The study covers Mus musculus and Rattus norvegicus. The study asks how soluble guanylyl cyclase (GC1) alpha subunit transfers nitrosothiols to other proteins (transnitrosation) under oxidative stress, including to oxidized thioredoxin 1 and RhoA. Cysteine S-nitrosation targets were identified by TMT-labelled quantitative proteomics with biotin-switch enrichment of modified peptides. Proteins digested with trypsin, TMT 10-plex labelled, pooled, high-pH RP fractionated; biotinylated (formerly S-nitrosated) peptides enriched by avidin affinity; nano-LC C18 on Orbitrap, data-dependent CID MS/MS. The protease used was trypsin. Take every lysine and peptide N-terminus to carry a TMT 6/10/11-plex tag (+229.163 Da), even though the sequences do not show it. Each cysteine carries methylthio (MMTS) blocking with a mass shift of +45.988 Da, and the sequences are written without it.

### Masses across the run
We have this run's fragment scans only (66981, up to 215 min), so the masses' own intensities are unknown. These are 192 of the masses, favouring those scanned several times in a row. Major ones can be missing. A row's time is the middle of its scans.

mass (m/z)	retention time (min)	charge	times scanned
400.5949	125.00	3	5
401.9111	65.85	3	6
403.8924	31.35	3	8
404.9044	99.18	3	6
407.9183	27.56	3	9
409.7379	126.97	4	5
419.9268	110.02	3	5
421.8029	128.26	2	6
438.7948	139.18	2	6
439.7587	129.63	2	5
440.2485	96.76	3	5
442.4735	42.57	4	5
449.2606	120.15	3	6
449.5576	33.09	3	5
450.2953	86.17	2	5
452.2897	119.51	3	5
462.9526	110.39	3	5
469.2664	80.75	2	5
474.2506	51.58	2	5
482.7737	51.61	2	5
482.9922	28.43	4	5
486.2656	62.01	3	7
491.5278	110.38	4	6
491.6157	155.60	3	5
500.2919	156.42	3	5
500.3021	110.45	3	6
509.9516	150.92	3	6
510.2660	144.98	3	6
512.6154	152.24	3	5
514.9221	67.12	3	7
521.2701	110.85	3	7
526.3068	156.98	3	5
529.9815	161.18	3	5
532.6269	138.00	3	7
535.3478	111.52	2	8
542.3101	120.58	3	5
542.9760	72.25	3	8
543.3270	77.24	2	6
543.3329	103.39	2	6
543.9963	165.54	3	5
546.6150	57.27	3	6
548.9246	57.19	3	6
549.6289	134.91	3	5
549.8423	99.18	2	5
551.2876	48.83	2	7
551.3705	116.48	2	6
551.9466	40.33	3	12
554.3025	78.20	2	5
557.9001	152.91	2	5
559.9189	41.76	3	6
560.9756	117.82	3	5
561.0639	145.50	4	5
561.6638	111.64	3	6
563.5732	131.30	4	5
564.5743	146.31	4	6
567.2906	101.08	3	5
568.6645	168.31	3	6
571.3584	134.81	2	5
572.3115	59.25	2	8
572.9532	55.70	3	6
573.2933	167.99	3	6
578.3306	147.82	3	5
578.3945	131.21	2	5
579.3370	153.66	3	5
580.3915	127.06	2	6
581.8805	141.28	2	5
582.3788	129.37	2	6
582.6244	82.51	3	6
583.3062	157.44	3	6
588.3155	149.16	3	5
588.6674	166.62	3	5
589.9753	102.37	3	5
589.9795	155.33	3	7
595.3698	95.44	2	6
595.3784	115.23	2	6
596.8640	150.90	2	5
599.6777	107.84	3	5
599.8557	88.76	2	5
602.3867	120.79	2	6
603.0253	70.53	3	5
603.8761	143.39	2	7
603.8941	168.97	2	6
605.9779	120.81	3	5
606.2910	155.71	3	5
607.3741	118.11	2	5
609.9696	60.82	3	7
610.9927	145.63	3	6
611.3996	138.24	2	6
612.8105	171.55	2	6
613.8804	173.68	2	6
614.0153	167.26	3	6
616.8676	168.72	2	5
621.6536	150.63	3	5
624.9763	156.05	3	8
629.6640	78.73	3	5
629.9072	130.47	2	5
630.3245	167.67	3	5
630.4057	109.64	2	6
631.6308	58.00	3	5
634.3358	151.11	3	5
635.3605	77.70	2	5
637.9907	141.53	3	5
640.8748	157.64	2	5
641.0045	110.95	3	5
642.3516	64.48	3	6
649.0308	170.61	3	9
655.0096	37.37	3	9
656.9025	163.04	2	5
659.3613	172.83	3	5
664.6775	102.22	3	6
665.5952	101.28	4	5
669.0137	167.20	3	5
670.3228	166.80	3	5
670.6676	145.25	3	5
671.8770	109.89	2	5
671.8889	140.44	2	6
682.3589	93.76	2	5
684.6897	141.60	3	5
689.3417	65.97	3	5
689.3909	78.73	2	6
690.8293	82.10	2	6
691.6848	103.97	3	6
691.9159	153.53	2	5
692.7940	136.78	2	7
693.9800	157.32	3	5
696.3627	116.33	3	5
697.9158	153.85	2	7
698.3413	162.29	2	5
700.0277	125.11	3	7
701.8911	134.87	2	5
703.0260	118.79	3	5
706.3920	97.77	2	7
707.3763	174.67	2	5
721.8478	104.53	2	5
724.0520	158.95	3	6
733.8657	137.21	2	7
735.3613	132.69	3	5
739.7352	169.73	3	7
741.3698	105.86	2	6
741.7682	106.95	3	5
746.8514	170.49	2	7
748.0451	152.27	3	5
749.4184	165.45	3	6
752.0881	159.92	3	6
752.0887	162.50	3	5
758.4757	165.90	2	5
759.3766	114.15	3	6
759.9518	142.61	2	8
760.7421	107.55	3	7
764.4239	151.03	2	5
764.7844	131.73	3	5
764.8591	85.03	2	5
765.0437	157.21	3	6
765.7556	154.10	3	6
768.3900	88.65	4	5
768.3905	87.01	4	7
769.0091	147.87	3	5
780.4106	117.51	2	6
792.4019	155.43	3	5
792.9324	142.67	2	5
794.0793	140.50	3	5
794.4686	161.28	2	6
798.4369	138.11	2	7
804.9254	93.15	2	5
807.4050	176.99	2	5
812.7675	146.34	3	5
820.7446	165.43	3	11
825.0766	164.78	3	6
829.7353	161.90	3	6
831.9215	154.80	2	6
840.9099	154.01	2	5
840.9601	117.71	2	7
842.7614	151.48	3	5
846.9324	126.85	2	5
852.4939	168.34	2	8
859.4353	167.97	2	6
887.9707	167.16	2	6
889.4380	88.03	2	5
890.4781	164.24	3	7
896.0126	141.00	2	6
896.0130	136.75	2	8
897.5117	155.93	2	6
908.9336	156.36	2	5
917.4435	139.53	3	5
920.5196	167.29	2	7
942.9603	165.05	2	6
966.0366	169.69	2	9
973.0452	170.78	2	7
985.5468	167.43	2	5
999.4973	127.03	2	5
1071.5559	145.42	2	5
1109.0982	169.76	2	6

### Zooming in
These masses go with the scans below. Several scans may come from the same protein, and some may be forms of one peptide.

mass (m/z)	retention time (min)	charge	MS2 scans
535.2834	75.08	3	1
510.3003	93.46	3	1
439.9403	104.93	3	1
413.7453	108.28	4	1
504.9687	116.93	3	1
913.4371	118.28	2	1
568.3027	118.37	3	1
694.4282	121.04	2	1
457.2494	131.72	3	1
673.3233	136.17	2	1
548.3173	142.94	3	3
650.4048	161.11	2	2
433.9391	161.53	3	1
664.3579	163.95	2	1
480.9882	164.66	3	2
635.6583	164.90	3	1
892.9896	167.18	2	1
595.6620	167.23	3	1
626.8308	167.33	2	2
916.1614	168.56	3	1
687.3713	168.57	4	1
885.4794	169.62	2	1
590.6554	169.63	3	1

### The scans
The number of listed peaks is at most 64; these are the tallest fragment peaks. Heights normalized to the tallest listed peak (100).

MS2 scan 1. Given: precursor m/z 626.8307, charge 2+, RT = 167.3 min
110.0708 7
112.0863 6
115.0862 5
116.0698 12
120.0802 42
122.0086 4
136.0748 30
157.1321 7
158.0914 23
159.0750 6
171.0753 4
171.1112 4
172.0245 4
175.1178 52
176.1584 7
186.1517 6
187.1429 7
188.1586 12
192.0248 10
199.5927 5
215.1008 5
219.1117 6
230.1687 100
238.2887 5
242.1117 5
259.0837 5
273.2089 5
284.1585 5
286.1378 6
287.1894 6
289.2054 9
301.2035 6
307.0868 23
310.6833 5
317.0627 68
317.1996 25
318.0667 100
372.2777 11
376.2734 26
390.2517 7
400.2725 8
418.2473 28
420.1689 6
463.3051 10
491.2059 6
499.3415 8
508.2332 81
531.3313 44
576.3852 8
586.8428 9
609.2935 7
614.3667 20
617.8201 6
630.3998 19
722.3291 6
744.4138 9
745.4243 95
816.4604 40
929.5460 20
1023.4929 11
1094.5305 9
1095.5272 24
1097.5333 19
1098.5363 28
Fragment matches:
| m/z | ion |
|---|---|
| 112.09 | imm. R-NH3 |
| 158.09 | y1-NH3 |
| 175.12 | y1 |
| 215.10 | int. VD |
| 230.17 | whole tag |
| 286.14 | int. VDA |
| 289.21 | a1 |
| 307.09 | y2-NH3 |
| 317.20 | b1 |
| 390.25 | a2 |
| 418.25 | b2 |
| 420.17 | y3-NH3 |
| 491.21 | y4-NH3 |
| 508.23 | y4 |
| 531.33 | b3 |
| 617.82 | precursor-H2O(2+) |
| 630.40 | b4 |
| 722.33 | y6 |
| 745.42 | b5 |
| 816.46 | b6 |
| 929.55 | b7 |
Match: STLVDALCR
Assignment confidence: secure, 99%

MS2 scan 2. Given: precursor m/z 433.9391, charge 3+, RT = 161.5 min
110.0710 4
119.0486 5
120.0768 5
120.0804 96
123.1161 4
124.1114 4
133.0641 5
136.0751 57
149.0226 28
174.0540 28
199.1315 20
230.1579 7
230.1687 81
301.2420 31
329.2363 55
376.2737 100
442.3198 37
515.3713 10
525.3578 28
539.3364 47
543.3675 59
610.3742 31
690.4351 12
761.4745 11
Fragment matches:
| m/z | ion |
|---|---|
| 120.08 | imm. F |
| 136.08 | imm. Y |
| 230.17 | whole tag |
| 301.24 | a1 |
| 329.24 | b1 |
| 376.27 | y1 |
| 442.32 | b2 |
| 515.37 | a3 |
| 525.36 | b3-H2O |
| 539.34 | y2 |
| 543.37 | b3 |
| 610.37 | y3 |
| 690.44 | b4 |
| 761.47 | b5 |
Match: VLTFAYK
Assignment confidence: secure, 99%

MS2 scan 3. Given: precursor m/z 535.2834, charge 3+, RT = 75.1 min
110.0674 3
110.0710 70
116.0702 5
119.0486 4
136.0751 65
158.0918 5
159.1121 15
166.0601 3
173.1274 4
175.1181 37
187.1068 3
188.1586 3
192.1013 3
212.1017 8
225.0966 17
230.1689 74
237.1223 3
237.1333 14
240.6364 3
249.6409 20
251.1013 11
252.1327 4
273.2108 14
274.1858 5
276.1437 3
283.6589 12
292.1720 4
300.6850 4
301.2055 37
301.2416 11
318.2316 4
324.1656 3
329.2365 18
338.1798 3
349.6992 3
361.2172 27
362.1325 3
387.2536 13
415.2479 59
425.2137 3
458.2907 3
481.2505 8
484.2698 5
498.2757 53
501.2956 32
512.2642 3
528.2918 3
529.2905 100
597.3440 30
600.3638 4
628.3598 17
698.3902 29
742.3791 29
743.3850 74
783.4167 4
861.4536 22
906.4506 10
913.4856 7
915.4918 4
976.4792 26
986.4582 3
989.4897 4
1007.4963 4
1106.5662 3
Fragment matches:
| m/z | ion |
|---|---|
| 110.07 | imm. H |
| 136.08 | imm. Y |
| 158.09 | y1-NH3 |
| 159.11 | int. SV-CO |
| 175.12 | y1 |
| 187.11 | int. SV |
| 225.10 | int. HS |
| 230.17 | whole tag |
| 237.13 | int. VH |
| 240.64 | y4-H2O(2+) |
| 249.64 | y4(2+) |
| 273.21 | a1 |
| 274.19 | y2 |
| 301.21 | b1 |
| 324.17 | int. VHS |
| 338.18 | int. TVH |
| 349.70 | y6(2+) |
| 361.22 | y3 |
| 387.25 | a2 |
| 415.25 | b2 |
| 425.21 | int. TVHS |
| 481.25 | y4-NH3 |
| 498.28 | y4 |
| 501.30 | a3 |
| 512.26 | b3-NH3 |
| 529.29 | b3 |
| 597.34 | y5 |
| 600.36 | a4 |
| 628.36 | b4 |
| 698.39 | y6 |
| 743.39 | b5 |
| 861.45 | y7 |
| 906.45 | b6 |
| 976.48 | y8 |
| 989.49 | b7-H2O |
| 1007.50 | b7 |
| 1106.57 | b8 |
Match: ANNVDYTVHSVR
Assignment confidence: secure, 99%

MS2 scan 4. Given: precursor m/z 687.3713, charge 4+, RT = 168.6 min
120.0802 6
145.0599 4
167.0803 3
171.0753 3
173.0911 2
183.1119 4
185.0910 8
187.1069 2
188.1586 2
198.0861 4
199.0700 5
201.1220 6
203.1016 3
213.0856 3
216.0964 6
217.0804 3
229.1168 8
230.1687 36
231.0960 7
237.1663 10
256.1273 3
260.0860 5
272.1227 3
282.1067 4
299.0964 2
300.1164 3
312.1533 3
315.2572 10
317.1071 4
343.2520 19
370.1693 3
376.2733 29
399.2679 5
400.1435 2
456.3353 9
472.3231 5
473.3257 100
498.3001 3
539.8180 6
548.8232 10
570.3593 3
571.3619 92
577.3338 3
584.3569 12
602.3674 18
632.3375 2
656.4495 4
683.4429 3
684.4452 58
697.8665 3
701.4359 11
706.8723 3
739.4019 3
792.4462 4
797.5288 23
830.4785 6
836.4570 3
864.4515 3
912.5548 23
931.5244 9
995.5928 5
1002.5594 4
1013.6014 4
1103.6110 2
Fragment matches:
| m/z | ion |
|---|---|
| 145.06 | int. GS |
| 173.09 | int. TA |
| 185.09 | int. TT-H2O |
| 198.09 | int. NT-H2O |
| 199.07 | int. DT-H2O |
| 201.12 | int. ID-CO |
| 203.10 | int. TT |
| 213.09 | int. TE-H2O |
| 216.10 | int. NT |
| 217.08 | int. DT |
| 229.12 | int. ID |
| 230.17 | whole tag |
| 231.10 | int. TE |
| 237.17 | y2(2+) |
| 260.09 | int. SGD |
| 272.12 | int. GDV |
| 315.26 | a1 |
| 317.11 | int. GSGD |
| 343.25 | b1 |
| 376.27 | y1 |
| 456.34 | b2 |
| 473.33 | y2 |
| 571.36 | b3 |
| 584.36 | y3-H2O |
| 602.37 | y3 |
| 656.45 | a4 |
| 684.45 | b4 |
| 701.44 | y4 |
| 797.53 | b5 |
| 830.48 | y5 |
| 912.55 | b6 |
| 931.52 | y6 |
| 995.59 | b7-H2O |
| 1002.56 | y7 |
| 1013.60 | b7 |
| 1103.61 | y8 |
Match: IIDIIDTTGSGDVNTATEVEPK
Assignment confidence: secure, 99%

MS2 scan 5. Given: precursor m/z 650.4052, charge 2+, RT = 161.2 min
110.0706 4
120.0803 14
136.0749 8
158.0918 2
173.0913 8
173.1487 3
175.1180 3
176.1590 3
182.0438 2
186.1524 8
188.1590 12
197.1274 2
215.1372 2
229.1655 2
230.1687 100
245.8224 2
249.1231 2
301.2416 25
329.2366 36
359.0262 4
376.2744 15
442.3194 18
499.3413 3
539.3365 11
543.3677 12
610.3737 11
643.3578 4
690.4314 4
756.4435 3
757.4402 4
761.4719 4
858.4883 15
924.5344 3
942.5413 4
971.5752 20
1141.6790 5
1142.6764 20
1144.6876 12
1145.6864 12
The same neutral mass as scan 2, in a different charge state and at about the same time. Shared peaks include scan 2's b1, b2, b3, b4, b5, y1, y2 and y3.
Fragment matches:
| m/z | ion |
|---|---|
| 120.08 | imm. F |
| 136.07 | imm. Y |
| 197.13 | int. LT-H2O |
| 215.14 | int. LT |
| 230.17 | whole tag |
| 249.12 | int. TF |
| 301.24 | a1 |
| 329.24 | b1 |
| 376.27 | y1 |
| 442.32 | b2 |
| 539.34 | y2 |
| 543.37 | b3 |
| 610.37 | y3 |
| 690.43 | b4 |
| 757.44 | y4 |
| 761.47 | b5 |
| 858.49 | y5 |
| 924.53 | b6 |
| 971.58 | y6 |
Match: VLTFAYK
Assignment confidence: secure, 99%

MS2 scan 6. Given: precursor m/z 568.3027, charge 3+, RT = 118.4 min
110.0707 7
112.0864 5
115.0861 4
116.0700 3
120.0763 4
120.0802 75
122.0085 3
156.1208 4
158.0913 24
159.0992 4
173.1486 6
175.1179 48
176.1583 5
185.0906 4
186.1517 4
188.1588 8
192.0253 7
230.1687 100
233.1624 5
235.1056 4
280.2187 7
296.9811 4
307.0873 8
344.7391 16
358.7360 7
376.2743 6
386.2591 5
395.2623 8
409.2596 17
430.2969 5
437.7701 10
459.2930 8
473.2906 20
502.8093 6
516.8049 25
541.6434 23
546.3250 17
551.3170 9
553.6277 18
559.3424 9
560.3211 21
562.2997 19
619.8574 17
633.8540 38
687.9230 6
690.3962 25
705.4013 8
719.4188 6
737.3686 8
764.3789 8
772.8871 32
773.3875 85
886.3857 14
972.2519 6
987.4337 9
Fragment matches:
| m/z | ion |
|---|---|
| 112.09 | imm. R-NH3 |
| 120.08 | imm. F |
| 158.09 | y1-NH3 |
| 175.12 | y1 |
| 230.17 | whole tag |
| 235.11 | int. SF |
| 307.09 | y2-NH3 |
| 358.74 | b2(2+) |
| 409.26 | b3(2+) |
| 437.77 | b4(2+) |
| 473.29 | b5(2+) |
| 516.80 | b6(2+) |
| 551.32 | b7-H2O(2+) |
| 560.32 | b7(2+) |
| 562.30 | precursor-H2O(3+) |
| 633.85 | b8(2+) |
| 690.40 | b9(2+) |
| 886.39 | y8 |
| 987.43 | y9 |
Match: KETGASSFLCR
Assignment confidence: secure, 99%

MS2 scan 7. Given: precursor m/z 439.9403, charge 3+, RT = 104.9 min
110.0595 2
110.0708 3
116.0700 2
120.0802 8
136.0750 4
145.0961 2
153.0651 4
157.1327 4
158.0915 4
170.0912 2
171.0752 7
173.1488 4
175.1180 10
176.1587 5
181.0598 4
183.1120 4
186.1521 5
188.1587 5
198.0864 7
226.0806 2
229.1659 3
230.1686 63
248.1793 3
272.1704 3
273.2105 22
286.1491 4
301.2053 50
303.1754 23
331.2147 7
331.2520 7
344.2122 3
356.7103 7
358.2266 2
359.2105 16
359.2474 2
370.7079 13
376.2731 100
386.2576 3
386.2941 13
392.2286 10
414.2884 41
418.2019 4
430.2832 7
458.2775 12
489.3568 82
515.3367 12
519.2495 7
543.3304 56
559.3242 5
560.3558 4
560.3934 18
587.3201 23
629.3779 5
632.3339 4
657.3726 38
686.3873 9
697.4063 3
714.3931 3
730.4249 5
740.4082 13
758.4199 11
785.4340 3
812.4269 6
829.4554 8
Fragment matches:
| m/z | ion |
|---|---|
| 230.17 | whole tag |
| 273.21 | a1 |
| 301.21 | b1 |
| 359.25 | y1-NH3 |
| 376.27 | y1 |
| 386.29 | a2 |
| 414.29 | b2 |
| 489.36 | y2 |
| 515.34 | a3 |
| 543.33 | b3 |
| 560.39 | y3 |
| 629.38 | a4 |
| 657.37 | b4 |
| 730.42 | a5 |
| 740.41 | b5-H2O |
| 758.42 | b5 |
| 812.43 | b6-NH3 |
| 829.46 | b6 |
Match: ALENTAIK
Assignment confidence: secure, 99%

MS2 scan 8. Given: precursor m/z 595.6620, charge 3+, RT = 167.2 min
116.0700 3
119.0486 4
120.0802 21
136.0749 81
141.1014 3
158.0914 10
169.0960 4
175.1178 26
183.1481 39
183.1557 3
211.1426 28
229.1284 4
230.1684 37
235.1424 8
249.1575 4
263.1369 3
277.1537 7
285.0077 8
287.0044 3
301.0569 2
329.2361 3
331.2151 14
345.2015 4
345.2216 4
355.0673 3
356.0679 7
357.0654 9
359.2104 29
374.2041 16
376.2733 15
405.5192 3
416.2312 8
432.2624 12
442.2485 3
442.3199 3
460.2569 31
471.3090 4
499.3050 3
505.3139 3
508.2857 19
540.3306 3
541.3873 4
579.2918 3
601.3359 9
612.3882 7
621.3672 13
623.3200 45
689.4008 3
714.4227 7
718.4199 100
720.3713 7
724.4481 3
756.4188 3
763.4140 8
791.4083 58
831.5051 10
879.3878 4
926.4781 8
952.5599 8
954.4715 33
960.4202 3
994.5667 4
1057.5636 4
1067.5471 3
Fragment matches:
| m/z | ion |
|---|---|
| 136.07 | imm. Y |
| 141.10 | int. PA-CO |
| 158.09 | y1-NH3 |
| 169.10 | int. PA |
| 175.12 | y1 |
| 183.15 | int. LP-CO |
| 211.14 | int. LP |
| 229.13 | y2-NH3 |
| 230.17 | whole tag |
| 235.14 | int. YV-CO |
| 249.16 | int. YL-CO |
| 263.14 | int. YV |
| 277.15 | int. YL |
| 331.22 | a1 |
| 345.22 | y3 |
| 359.21 | b1 |
| 374.20 | int. YLP |
| 432.26 | a2 |
| 442.25 | b2-H2O |
| 460.26 | b2 |
| 508.29 | y4 |
| 621.37 | y5 |
| 623.32 | b3 |
| 718.42 | y6 |
| 720.37 | b4 |
| 763.41 | a5 |
| 791.41 | b5 |
| 831.51 | y7 |
| 926.48 | a6 |
| 954.47 | b6 |
| 994.57 | y8 |
| 1067.55 | b7 |
Match: ETYPAYLPLYVAR
Assignment confidence: secure, 99%

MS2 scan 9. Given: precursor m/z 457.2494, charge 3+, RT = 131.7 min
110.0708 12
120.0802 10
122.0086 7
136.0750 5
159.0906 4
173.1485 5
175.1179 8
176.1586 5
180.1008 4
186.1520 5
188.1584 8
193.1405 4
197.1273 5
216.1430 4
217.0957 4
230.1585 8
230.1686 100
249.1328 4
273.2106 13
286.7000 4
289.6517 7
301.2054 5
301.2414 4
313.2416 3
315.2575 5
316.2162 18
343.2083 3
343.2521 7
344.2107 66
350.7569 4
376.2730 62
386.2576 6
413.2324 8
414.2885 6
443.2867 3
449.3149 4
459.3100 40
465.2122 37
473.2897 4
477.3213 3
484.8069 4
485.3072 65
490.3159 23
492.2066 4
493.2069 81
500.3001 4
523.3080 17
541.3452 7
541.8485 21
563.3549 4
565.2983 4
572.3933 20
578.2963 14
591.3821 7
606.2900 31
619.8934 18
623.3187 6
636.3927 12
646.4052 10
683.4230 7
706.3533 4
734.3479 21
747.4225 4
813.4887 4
Fragment matches:
| m/z | ion |
|---|---|
| 230.17 | whole tag |
| 316.22 | a1 |
| 344.21 | b1 |
| 376.27 | y1 |
| 459.31 | y2-CH4SO |
| 465.21 | a2 |
| 493.21 | b2 |
| 523.31 | y2 |
| 572.39 | y3-CH4SO |
| 578.30 | a3 |
| 606.29 | b3 |
| 636.39 | y3 |
| 706.35 | a4 |
| 734.35 | b4 |
| 747.42 | y4-NH3 |
Match: NCIQLM[Oxidation]K
Assignment confidence: secure, 99%

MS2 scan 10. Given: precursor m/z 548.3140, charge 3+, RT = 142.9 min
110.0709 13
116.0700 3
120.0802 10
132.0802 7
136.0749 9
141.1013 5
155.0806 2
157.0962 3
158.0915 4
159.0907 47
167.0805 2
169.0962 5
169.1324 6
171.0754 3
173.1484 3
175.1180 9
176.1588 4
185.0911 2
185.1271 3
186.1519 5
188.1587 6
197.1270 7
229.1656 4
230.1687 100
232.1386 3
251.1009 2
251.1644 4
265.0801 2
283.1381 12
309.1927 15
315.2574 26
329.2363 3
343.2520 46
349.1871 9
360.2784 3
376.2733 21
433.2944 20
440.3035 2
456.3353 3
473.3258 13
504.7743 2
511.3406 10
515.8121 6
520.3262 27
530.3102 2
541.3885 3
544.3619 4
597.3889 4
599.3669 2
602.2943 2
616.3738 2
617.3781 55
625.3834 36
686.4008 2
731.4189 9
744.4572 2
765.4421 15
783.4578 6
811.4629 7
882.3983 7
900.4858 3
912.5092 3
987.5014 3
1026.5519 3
Fragment matches:
| m/z | ion |
|---|---|
| 141.10 | int. PA-CO |
| 157.10 | int. PS-CO |
| 159.09 | imm. W |
| 167.08 | int. PS-H2O |
| 169.10 | int. PA |
| 185.09 | int. PS |
| 230.17 | whole tag |
| 283.14 | int. PAN |
| 309.19 | y4(2+) |
| 315.26 | a1 |
| 343.25 | b1 |
| 376.27 | y1 |
| 433.29 | y2 |
| 440.30 | b2 |
| 511.34 | b3 |
| 520.33 | y3 |
| 597.39 | a4 |
| 599.37 | y4-H2O |
| 617.38 | y4 |
| 625.38 | b4 |
| 731.42 | y5 |
| 811.46 | b5 |
| 912.51 | b6 |
| 1026.55 | b7 |
Match: IPANWTNPSGK
Assignment confidence: secure, 99%

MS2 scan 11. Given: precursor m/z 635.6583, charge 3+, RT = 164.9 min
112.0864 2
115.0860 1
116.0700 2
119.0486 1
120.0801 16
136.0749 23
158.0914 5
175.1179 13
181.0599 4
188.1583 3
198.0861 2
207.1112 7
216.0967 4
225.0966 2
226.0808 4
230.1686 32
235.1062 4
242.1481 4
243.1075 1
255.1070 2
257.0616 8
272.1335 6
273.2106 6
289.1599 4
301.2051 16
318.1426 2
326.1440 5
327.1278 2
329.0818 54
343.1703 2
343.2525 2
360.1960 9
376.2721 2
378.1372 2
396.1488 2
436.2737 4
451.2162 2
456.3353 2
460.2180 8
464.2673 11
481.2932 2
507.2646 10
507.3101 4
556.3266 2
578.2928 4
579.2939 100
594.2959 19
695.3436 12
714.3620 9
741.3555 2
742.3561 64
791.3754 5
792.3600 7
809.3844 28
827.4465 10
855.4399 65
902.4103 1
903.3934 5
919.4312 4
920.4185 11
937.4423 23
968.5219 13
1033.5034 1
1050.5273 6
Fragment matches:
| m/z | ion |
|---|---|
| 112.09 | imm. R-NH3 |
| 120.08 | imm. F |
| 136.07 | imm. Y |
| 158.09 | y1-NH3 |
| 175.12 | y1 |
| 198.09 | int. NT-H2O |
| 207.11 | int. SF-CO |
| 216.10 | int. NT |
| 230.17 | whole tag |
| 235.11 | int. SF |
| 242.15 | int. IQ |
| 243.11 | int. QN |
| 272.13 | y2-NH3 |
| 273.21 | a1 |
| 289.16 | y2 |
| 301.21 | b1 |
| 343.17 | y3-NH3 |
| 360.20 | y3 |
| 436.27 | a2 |
| 460.22 | y8-H2O(2+) |
| 464.27 | b2 |
| 507.26 | y4 |
| 579.29 | b3 |
| 594.30 | y5 |
| 695.34 | y6 |
| 714.36 | a4 |
| 742.36 | b4 |
| 791.38 | y7-H2O |
| 792.36 | y7-NH3 |
| 809.38 | y7 |
| 827.45 | a5 |
| 855.44 | b5 |
| 919.43 | y8-H2O |
| 920.42 | y8-NH3 |
| 937.44 | y8 |
| 968.52 | b6 |
| 1033.50 | y9-NH3 |
| 1050.53 | y9 |
Match: AYDYLIQNTSFANR
Assignment confidence: secure, 99%

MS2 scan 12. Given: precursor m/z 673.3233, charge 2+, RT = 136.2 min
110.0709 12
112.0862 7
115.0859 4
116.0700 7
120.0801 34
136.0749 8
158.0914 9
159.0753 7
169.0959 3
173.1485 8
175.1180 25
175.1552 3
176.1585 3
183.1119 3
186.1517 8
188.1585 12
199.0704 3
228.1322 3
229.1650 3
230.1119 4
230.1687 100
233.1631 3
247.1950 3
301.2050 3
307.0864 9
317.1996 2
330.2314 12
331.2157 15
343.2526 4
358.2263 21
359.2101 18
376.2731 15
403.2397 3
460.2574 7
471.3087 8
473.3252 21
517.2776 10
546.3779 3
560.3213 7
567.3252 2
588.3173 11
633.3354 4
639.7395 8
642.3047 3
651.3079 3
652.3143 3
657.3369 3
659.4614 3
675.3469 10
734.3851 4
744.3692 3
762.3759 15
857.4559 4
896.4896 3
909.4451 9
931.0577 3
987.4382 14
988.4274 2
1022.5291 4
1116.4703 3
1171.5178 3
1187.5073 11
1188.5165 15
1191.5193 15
Fragment matches:
| m/z | ion |
|---|---|
| 112.09 | imm. R-NH3 |
| 120.08 | imm. F |
| 158.09 | y1-NH3 |
| 175.12 | y1 |
| 230.11 | int. TGA |
| 230.17 | whole tag |
| 307.09 | y2-NH3 |
| 331.22 | a1 |
| 359.21 | b1 |
| 460.26 | b2 |
| 517.28 | b3 |
| 560.32 | a4 |
| 588.32 | b4 |
| 657.34 | b5-H2O |
| 675.35 | b5 |
| 734.39 | a6 |
| 744.37 | b6-H2O |
| 762.38 | b6 |
| 909.45 | b7 |
| 987.44 | y9 |
| 1022.53 | b8 |
| 1171.52 | b9 |
Match: ETGASSFLCR
Assignment confidence: secure, 99%

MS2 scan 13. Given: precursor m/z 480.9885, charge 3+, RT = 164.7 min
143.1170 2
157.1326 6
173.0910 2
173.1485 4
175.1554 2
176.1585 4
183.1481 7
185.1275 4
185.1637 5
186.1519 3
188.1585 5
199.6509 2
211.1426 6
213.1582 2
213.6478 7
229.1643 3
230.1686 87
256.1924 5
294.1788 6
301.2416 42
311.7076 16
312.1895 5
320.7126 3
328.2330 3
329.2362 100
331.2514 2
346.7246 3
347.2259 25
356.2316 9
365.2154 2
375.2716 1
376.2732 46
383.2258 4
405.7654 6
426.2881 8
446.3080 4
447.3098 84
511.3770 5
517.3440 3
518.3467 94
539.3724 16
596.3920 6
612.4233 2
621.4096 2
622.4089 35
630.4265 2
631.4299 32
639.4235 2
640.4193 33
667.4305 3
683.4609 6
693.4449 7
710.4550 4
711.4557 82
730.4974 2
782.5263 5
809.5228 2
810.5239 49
Fragment matches:
| m/z | ion |
|---|---|
| 157.13 | int. IA-CO |
| 173.09 | int. TA |
| 183.15 | int. PI-CO |
| 185.13 | int. IA |
| 185.16 | int. VI-CO |
| 211.14 | int. PI |
| 213.16 | int. VI |
| 230.17 | whole tag |
| 294.18 | int. PIT-H2O |
| 301.24 | a1 |
| 312.19 | int. PIT |
| 329.24 | b1 |
| 376.27 | y1 |
| 383.23 | int. PITA |
| 426.29 | b2 |
| 447.31 | y2 |
| 511.38 | a3 |
| 518.35 | y3 |
| 539.37 | b3 |
| 612.42 | a4 |
| 622.41 | b4-H2O |
| 631.43 | y4 |
| 640.42 | b4 |
| 683.46 | a5 |
| 693.44 | b5-H2O |
| 711.46 | b5 |
| 730.50 | y5 |
| 782.53 | a6 |
| 810.52 | b6 |
Match: VPITAVIAAK
Assignment confidence: secure, 99%

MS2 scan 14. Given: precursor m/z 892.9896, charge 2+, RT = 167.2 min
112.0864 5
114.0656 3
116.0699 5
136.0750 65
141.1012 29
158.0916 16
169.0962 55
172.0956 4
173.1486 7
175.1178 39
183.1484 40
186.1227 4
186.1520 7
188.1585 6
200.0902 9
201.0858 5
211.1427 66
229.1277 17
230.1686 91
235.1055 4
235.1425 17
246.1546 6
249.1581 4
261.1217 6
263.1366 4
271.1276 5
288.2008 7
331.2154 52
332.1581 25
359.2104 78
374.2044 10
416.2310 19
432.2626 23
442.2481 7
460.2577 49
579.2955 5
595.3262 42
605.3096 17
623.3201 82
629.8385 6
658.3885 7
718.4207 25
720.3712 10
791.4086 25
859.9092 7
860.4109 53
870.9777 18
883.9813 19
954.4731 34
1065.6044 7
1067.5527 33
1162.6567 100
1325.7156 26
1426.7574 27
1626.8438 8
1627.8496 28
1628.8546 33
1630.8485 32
The same neutral mass as scan 8, in a different charge state and at about the same time. Shared peaks include that scan's b2, b3, b4, b5, b6, b7, y1 and y6.
Fragment matches:
| m/z | ion |
|---|---|
| 112.09 | imm. R-NH3 |
| 136.08 | imm. Y |
| 141.10 | int. PA-CO |
| 158.09 | y1-NH3 |
| 169.10 | int. PA |
| 175.12 | y1 |
| 183.15 | int. LP-CO |
| 211.14 | int. LP |
| 229.13 | y2-NH3 |
| 230.17 | whole tag |
| 235.11 | int. AY |
| 235.14 | int. YV-CO |
| 246.15 | y2 |
| 261.12 | int. YP |
| 263.14 | int. YV |
| 331.22 | a1 |
| 332.16 | int. YPA |
| 359.21 | b1 |
| 374.20 | int. YLP |
| 432.26 | a2 |
| 442.25 | b2-H2O |
| 460.26 | b2 |
| 595.33 | a3 |
| 605.31 | b3-H2O |
| 623.32 | b3 |
| 718.42 | y6 |
| 720.37 | b4 |
| 791.41 | b5 |
| 883.98 | precursor-H2O(2+) |
| 954.47 | b6 |
| 1065.60 | y9 |
| 1067.55 | b7 |
| 1162.66 | y10 |
| 1325.72 | y11 |
| 1426.76 | y12 |
Match: ETYPAYLPLYVAR
Assignment confidence: secure, 99%

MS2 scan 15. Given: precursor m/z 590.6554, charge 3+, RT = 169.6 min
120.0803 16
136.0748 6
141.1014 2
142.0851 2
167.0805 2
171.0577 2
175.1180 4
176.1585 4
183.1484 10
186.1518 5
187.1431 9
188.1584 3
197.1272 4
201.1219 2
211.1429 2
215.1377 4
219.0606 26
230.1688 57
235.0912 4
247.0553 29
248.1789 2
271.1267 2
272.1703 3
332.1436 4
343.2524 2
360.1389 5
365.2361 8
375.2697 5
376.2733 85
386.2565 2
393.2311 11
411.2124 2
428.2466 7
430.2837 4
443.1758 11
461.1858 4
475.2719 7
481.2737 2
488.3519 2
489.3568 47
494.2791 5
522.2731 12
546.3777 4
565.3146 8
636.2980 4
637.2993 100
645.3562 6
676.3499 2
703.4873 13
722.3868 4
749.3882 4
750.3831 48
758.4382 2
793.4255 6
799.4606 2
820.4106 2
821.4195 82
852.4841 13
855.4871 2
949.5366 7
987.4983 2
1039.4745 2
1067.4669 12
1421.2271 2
Fragment matches:
| m/z | ion |
|---|---|
| 136.07 | imm. Y |
| 187.14 | int. IT-CO |
| 197.13 | int. IT-H2O |
| 215.14 | int. IT |
| 219.06 | int. PC-CO |
| 230.17 | whole tag |
| 247.06 | int. PC |
| 360.14 | int. PCI |
| 365.24 | a1 |
| 376.27 | y1 |
| 393.23 | b1 |
| 461.19 | int. PCIT |
| 475.27 | y6(2+) |
| 489.36 | y2 |
| 494.28 | a2 |
| 522.27 | b2 |
| 637.30 | b3 |
| 703.49 | y4 |
| 722.39 | a4 |
| 750.38 | b4 |
| 793.43 | a5 |
| 821.42 | b5 |
| 852.48 | y5 |
| 949.54 | y6 |
| 1039.47 | a7 |
| 1067.47 | b7 |
Match: YEDLAPCITLK
Assignment confidence: secure, 99%

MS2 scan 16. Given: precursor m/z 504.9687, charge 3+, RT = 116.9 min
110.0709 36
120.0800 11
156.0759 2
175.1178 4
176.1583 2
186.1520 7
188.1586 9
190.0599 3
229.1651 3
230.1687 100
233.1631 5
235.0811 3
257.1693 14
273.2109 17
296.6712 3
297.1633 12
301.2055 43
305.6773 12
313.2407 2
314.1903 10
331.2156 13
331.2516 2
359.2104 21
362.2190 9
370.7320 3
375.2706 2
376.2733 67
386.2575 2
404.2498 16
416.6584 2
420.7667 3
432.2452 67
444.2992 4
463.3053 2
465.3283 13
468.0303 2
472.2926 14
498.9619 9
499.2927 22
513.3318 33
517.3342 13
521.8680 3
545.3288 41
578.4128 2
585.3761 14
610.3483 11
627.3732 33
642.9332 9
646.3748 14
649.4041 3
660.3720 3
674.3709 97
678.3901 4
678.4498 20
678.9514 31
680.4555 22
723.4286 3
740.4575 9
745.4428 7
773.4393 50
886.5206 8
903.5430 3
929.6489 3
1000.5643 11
Fragment matches:
| m/z | ion |
|---|---|
| 110.07 | imm. H |
| 230.17 | whole tag |
| 257.17 | y2(2+) |
| 273.21 | a1 |
| 301.21 | b1 |
| 305.68 | y3-NH3(2+) |
| 314.19 | y3(2+) |
| 362.22 | y4-NH3(2+) |
| 370.73 | y4(2+) |
| 376.27 | y1 |
| 404.25 | a2 |
| 432.25 | b2 |
| 498.96 | precursor-H2O(3+) |
| 499.29 | precursor-NH3(3+) |
| 513.33 | y2 |
| 517.33 | a3 |
| 545.33 | b3 |
| 610.35 | y3-NH3 |
| 627.37 | y3 |
| 646.37 | a4 |
| 674.37 | b4 |
| 723.43 | y4-NH3 |
| 740.46 | y4 |
| 745.44 | a5 |
| 773.44 | b5 |
| 886.52 | b6 |
| 1000.56 | b7 |
Match: AMIEVINHK
Assignment confidence: secure, 99%

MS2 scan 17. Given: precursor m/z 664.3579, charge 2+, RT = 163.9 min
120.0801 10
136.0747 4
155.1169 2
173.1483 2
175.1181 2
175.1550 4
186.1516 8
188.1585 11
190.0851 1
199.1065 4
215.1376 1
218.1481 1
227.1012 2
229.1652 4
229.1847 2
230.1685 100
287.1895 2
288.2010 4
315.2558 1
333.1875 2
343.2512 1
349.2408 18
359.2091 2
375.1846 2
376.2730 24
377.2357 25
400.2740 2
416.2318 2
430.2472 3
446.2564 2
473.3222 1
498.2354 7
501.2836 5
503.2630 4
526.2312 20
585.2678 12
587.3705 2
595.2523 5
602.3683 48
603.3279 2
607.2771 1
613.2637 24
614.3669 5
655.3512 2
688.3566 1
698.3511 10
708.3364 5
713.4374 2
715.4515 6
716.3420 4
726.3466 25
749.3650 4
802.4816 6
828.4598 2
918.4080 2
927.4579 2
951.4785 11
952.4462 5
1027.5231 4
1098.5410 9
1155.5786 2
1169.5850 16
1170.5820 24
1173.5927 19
Fragment matches:
| m/z | ion |
|---|---|
| 120.08 | imm. F |
| 199.11 | int. PE-CO |
| 227.10 | int. PE |
| 230.17 | whole tag |
| 349.24 | a1 |
| 376.27 | y1 |
| 377.24 | b1 |
| 498.24 | a2 |
| 526.23 | b2 |
| 585.27 | a3 |
| 595.25 | b3-H2O |
| 602.37 | y3 |
| 613.26 | b3 |
| 655.35 | precursor-H2O(2+) |
| 698.35 | a4 |
| 708.34 | b4-H2O |
| 715.45 | y4 |
| 726.35 | b4 |
| 802.48 | y5 |
| 951.48 | y6 |
| 952.45 | b6 |
Match: FCSLPEK
Assignment confidence: secure, 99%
Probably mixed in: EAALVDM[Oxidation]VNDGVEDLR (3+, m/z 664.33): y1 175.12, y2 288.20, b2 430.25, b3 501.28, b4 614.37, y6 688.36, b5 713.44, b6 828.46

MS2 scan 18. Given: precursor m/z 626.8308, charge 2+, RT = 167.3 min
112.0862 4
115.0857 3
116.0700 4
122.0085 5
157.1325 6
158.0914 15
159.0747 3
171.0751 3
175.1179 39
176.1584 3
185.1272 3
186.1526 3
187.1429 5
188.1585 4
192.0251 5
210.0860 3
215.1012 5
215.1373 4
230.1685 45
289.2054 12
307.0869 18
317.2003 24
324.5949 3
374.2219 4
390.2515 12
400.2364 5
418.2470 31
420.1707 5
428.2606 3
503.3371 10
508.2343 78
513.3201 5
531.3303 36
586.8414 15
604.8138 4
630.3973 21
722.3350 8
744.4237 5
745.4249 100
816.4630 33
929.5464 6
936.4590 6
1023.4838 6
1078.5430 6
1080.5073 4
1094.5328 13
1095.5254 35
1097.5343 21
Same precursor as scan 1 and at about the same time. The peaks in common include that scan's b3, b4, b5, b6, b7, y1, y4 and y6.
Fragment matches:
| m/z | ion |
|---|---|
| 112.09 | imm. R-NH3 |
| 157.13 | int. AL-CO |
| 158.09 | y1-NH3 |
| 175.12 | y1 |
| 185.13 | int. AL |
| 187.14 | int. TL-CO |
| 215.10 | int. VD |
| 215.14 | int. TL |
| 230.17 | whole tag |
| 289.21 | a1 |
| 307.09 | y2-NH3 |
| 317.20 | b1 |
| 390.25 | a2 |
| 400.24 | b2-H2O |
| 418.25 | b2 |
| 420.17 | y3-NH3 |
| 503.34 | a3 |
| 508.23 | y4 |
| 513.32 | b3-H2O |
| 531.33 | b3 |
| 630.40 | b4 |
| 722.34 | y6 |
| 745.42 | b5 |
| 816.46 | b6 |
| 929.55 | b7 |
| 936.46 | y8 |
| 1078.54 | b8 |
Match: STLVDALCR
Assignment confidence: secure, 99%

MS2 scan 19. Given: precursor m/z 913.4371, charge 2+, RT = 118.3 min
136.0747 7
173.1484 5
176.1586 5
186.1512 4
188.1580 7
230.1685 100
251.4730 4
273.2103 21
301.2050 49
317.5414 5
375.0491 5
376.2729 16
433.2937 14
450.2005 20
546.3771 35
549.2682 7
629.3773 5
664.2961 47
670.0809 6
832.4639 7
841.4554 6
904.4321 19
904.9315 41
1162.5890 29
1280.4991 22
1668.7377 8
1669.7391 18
Fragment matches:
| m/z | ion |
|---|---|
| 230.17 | whole tag |
| 273.21 | a1 |
| 301.21 | b1 |
| 376.27 | y1 |
| 433.29 | y2 |
| 450.20 | b2 |
| 546.38 | y3 |
| 549.27 | b3 |
| 664.30 | b4 |
| 832.46 | y6 |
| 904.43 | precursor-H2O(2+) |
| 904.93 | precursor-NH3(2+) |
| 1162.59 | y9 |
| 1280.50 | b10 |
Match: ACVDSNENGDLGK
Assignment confidence: secure, 99%

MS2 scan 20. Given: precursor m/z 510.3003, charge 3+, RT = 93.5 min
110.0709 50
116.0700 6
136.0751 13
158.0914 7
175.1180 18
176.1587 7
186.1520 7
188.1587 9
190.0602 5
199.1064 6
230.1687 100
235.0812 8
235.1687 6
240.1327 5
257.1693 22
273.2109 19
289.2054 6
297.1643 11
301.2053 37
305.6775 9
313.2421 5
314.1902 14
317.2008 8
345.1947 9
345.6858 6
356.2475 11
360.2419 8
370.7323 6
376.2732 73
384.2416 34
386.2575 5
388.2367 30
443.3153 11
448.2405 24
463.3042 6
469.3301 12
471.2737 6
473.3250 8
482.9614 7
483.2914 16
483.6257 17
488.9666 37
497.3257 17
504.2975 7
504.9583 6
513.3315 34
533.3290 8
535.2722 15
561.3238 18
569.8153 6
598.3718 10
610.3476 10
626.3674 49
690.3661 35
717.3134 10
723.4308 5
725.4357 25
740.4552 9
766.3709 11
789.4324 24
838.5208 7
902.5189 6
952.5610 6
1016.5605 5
Relative to scan 16, the neutral mass is about 15.99 Da heavier. The peaks in common include scan 16's b1, y1, y2, y2(2+), y3(2+), y4 and y4(2+). Moved by the same mass: that scan's b2 to 448.24, b3 to 561.32, b4 to 690.37, b5 to 789.43, b6 to 902.52.
Fragment matches:
| m/z | ion |
|---|---|
| 110.07 | imm. H |
| 230.17 | whole tag |
| 257.17 | y2(2+) |
| 273.21 | a1 |
| 301.21 | b1 |
| 305.68 | y3-NH3(2+) |
| 314.19 | y3(2+) |
| 370.73 | y4(2+) |
| 376.27 | y1 |
| 384.24 | b2-CH4SO |
| 448.24 | b2 |
| 488.97 | precursor-CH4SO(3+) |
| 497.33 | b3-CH4SO |
| 504.30 | precursor-H2O(3+) |
| 513.33 | y2 |
| 533.33 | a3 |
| 561.32 | b3 |
| 610.35 | y3-NH3 |
| 626.37 | b4-CH4SO |
| 690.37 | b4 |
| 723.43 | y4-NH3 |
| 725.44 | b5-CH4SO |
| 740.46 | y4 |
| 789.43 | b5 |
| 838.52 | b6-CH4SO |
| 902.52 | b6 |
| 952.56 | b7-CH4SO |
| 1016.56 | b7 |
Match: AM[Oxidation]IEVINHK
Assignment confidence: secure, 99%

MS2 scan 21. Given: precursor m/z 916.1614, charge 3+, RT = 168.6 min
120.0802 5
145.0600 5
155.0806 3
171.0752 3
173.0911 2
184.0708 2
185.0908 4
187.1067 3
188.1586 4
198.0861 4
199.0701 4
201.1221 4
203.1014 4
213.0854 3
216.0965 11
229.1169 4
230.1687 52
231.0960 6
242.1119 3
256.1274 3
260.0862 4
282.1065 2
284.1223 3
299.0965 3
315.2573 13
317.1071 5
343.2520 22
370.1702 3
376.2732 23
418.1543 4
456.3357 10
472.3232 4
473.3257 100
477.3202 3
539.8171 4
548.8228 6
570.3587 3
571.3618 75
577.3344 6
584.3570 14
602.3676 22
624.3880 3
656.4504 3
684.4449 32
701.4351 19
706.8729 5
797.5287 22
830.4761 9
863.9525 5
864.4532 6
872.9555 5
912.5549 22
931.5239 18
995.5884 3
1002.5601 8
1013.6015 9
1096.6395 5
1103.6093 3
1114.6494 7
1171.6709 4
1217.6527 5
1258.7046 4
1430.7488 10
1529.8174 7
Same neutral mass as scan 4, in a different charge state and at about the same time. The peaks in common include that scan's y1, y2, y3, y4, y5, y6, y7 and y8.
Fragment matches:
| m/z | ion |
|---|---|
| 145.06 | int. GS |
| 155.08 | int. TA-H2O |
| 173.09 | int. TA |
| 185.09 | int. TT-H2O |
| 198.09 | int. NT-H2O |
| 201.12 | int. ID-CO |
| 203.10 | int. TT |
| 213.09 | int. TE-H2O |
| 216.10 | int. NT |
| 229.12 | int. ID |
| 230.17 | whole tag |
| 231.10 | int. TE |
| 260.09 | int. SGD |
| 315.26 | a1 |
| 317.11 | int. GSGD |
| 343.25 | b1 |
| 376.27 | y1 |
| 456.34 | b2 |
| 473.33 | y2 |
| 571.36 | b3 |
| 584.36 | y3-H2O |
| 602.37 | y3 |
| 656.45 | a4 |
| 684.44 | b4 |
| 701.44 | y4 |
| 797.53 | b5 |
| 830.48 | y5 |
| 912.55 | b6 |
| 931.52 | y6 |
| 995.59 | b7-H2O |
| 1002.56 | y7 |
| 1013.60 | b7 |
| 1096.64 | b8-H2O |
| 1103.61 | y8 |
| 1114.65 | b8 |
| 1171.67 | b9 |
| 1217.65 | y9 |
| 1258.70 | b10 |
| 1430.75 | b12 |
| 1529.82 | b13 |
Match: IIDIIDTTGSGDVNTATEVEPK
Assignment confidence: secure, 99%

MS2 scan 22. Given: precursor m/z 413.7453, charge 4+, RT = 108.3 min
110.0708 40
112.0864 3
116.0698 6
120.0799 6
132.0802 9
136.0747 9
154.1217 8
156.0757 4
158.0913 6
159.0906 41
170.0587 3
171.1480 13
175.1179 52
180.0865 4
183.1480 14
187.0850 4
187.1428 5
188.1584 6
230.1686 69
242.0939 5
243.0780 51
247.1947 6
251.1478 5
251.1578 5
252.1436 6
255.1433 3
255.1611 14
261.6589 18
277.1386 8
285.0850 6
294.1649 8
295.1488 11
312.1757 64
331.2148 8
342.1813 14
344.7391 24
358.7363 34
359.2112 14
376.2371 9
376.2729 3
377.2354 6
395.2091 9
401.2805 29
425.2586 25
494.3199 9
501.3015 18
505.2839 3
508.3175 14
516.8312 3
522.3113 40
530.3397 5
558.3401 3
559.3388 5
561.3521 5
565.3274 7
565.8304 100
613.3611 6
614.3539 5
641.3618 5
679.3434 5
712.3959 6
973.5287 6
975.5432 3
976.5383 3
Fragment matches:
| m/z | ion |
|---|---|
| 110.07 | imm. H |
| 112.09 | imm. R-NH3 |
| 158.09 | y1-NH3 |
| 159.09 | imm. W |
| 175.12 | y1 |
| 230.17 | whole tag |
| 251.15 | int. IH |
| 261.66 | y4(2+) |
| 294.16 | y2-H2O |
| 295.15 | y2-NH3 |
| 312.18 | y2 |
| 331.21 | a1 |
| 358.74 | b2(2+) |
| 359.21 | b1 |
| 425.26 | y3 |
| 505.28 | y4-NH3 |
| 508.32 | b4(2+) |
| 522.31 | y4 |
| 565.83 | b5(2+) |
| 614.35 | b6(2+) |
Match: EKIWDPIHR
Assignment confidence: secure, 99%

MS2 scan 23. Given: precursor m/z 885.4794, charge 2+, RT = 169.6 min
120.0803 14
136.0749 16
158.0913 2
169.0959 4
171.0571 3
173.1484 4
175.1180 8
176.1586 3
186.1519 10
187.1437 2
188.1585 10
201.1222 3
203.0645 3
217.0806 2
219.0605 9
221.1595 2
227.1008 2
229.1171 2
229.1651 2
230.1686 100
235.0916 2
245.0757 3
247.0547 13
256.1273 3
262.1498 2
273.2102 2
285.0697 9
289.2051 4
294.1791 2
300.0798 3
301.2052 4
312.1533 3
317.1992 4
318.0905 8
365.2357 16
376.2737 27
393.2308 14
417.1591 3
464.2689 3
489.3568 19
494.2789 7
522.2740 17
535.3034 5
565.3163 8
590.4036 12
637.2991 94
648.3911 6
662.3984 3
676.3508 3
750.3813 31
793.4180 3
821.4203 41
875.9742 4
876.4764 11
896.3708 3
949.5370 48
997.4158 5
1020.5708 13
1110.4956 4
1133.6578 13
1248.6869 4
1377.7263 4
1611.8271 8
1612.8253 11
The same neutral mass as scan 15, in a different charge state and at about the same time. Recurring here: that scan's b1, b2, b3, b4, b5, y1, y2 and y6.
Fragment matches:
| m/z | ion |
|---|---|
| 136.07 | imm. Y |
| 169.10 | int. AP |
| 201.12 | int. DL-CO |
| 217.08 | int. ED-CO |
| 219.06 | int. PC-CO |
| 229.12 | int. DL |
| 230.17 | whole tag |
| 245.08 | int. ED |
| 247.05 | int. PC |
| 318.09 | int. APC |
| 365.24 | a1 |
| 376.27 | y1 |
| 393.23 | b1 |
| 489.36 | y2 |
| 494.28 | a2 |
| 522.27 | b2 |
| 590.40 | y3 |
| 637.30 | b3 |
| 750.38 | b4 |
| 821.42 | b5 |
| 876.48 | precursor-H2O(2+) |
| 949.54 | y6 |
| 1020.57 | y7 |
| 1133.66 | y8 |
| 1248.69 | y9 |
| 1377.73 | y10 |
Match: YEDLAPCITLK
Assignment confidence: secure, 99%

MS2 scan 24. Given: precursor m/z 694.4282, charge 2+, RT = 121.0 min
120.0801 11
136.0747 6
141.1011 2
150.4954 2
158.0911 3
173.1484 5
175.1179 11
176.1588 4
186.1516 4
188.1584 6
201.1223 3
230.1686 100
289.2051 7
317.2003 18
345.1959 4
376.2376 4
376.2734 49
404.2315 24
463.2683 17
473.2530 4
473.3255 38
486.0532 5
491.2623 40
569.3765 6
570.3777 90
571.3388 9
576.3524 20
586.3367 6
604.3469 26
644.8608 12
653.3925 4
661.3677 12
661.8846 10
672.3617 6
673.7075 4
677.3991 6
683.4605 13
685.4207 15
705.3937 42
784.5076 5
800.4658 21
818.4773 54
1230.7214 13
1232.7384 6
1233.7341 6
Fragment matches:
| m/z | ion |
|---|---|
| 201.12 | int. SL |
| 230.17 | whole tag |
| 289.21 | a1 |
| 317.20 | b1 |
| 376.24 | a2 |
| 376.27 | y1 |
| 404.23 | b2 |
| 463.27 | a3 |
| 473.25 | b3-H2O |
| 473.33 | y2 |
| 491.26 | b3 |
| 570.38 | y3 |
| 576.35 | a4 |
| 586.34 | b4-H2O |
| 604.35 | b4 |
| 677.40 | a5 |
| 683.46 | y4 |
| 685.42 | precursor-H2O(2+) |
| 705.39 | b5 |
| 784.51 | y5 |
| 800.47 | b6-H2O |
| 818.48 | b6 |
Match: SSSLTLPPK
Assignment confidence: secure, 99%

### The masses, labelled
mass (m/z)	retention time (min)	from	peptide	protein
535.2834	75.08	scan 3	ANNVDYTVHSVR	Tpp2
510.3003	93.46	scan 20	AM[Oxidation]IEVINHK	Tpp2
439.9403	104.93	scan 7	ALENTAIK	Tpp2
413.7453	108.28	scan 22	EKIWDPIHR	Tpp2
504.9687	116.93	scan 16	AMIEVINHK	Tpp2
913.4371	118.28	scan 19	ACVDSNENGDLGK	Tpp2
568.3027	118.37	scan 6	KETGASSFLCR	Tpp2
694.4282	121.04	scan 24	SSSLTLPPK	Tpp2
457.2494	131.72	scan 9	NCIQLM[Oxidation]K	Tpp2
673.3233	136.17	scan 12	ETGASSFLCR	Tpp2
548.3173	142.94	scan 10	IPANWTNPSGK	Tpp2
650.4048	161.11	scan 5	VLTFAYK	Tpp2
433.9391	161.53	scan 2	VLTFAYK	Tpp2
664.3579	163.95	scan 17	FCSLPEK	Tpp2
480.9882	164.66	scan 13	VPITAVIAAK	Tpp2
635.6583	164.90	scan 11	AYDYLIQNTSFANR	Tpp2
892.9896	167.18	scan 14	ETYPAYLPLYVAR	Tpp2
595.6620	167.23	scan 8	ETYPAYLPLYVAR	Tpp2
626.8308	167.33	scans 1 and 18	STLVDALCR	Tpp2
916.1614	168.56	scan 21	IIDIIDTTGSGDVNTATEVEPK	Tpp2
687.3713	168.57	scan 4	IIDIIDTTGSGDVNTATEVEPK	Tpp2
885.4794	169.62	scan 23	YEDLAPCITLK	Tpp2
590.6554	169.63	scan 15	YEDLAPCITLK	Tpp2

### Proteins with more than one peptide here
- Scans 1, 2, 3, 4, 5, 6, 7, 8, 9, 10, 11, 12, 13, 14, 15, 16, 17, 18, 19, 20, 21, 22, 23 and 24: 18 peptides of Tripeptidyl-peptidase 2 (Tpp2, Q64560, Rattus norvegicus). These scans cover residues 19-29, 64-85, 99-109, 135-143, 208-220, 313-321, 468-479, 481-488, 507-520, 629-638, 709-715, 781-791, 936-944, 1047-1059, 1118-1126, 1181-1187 and 1217-1223 of its 1249 residues.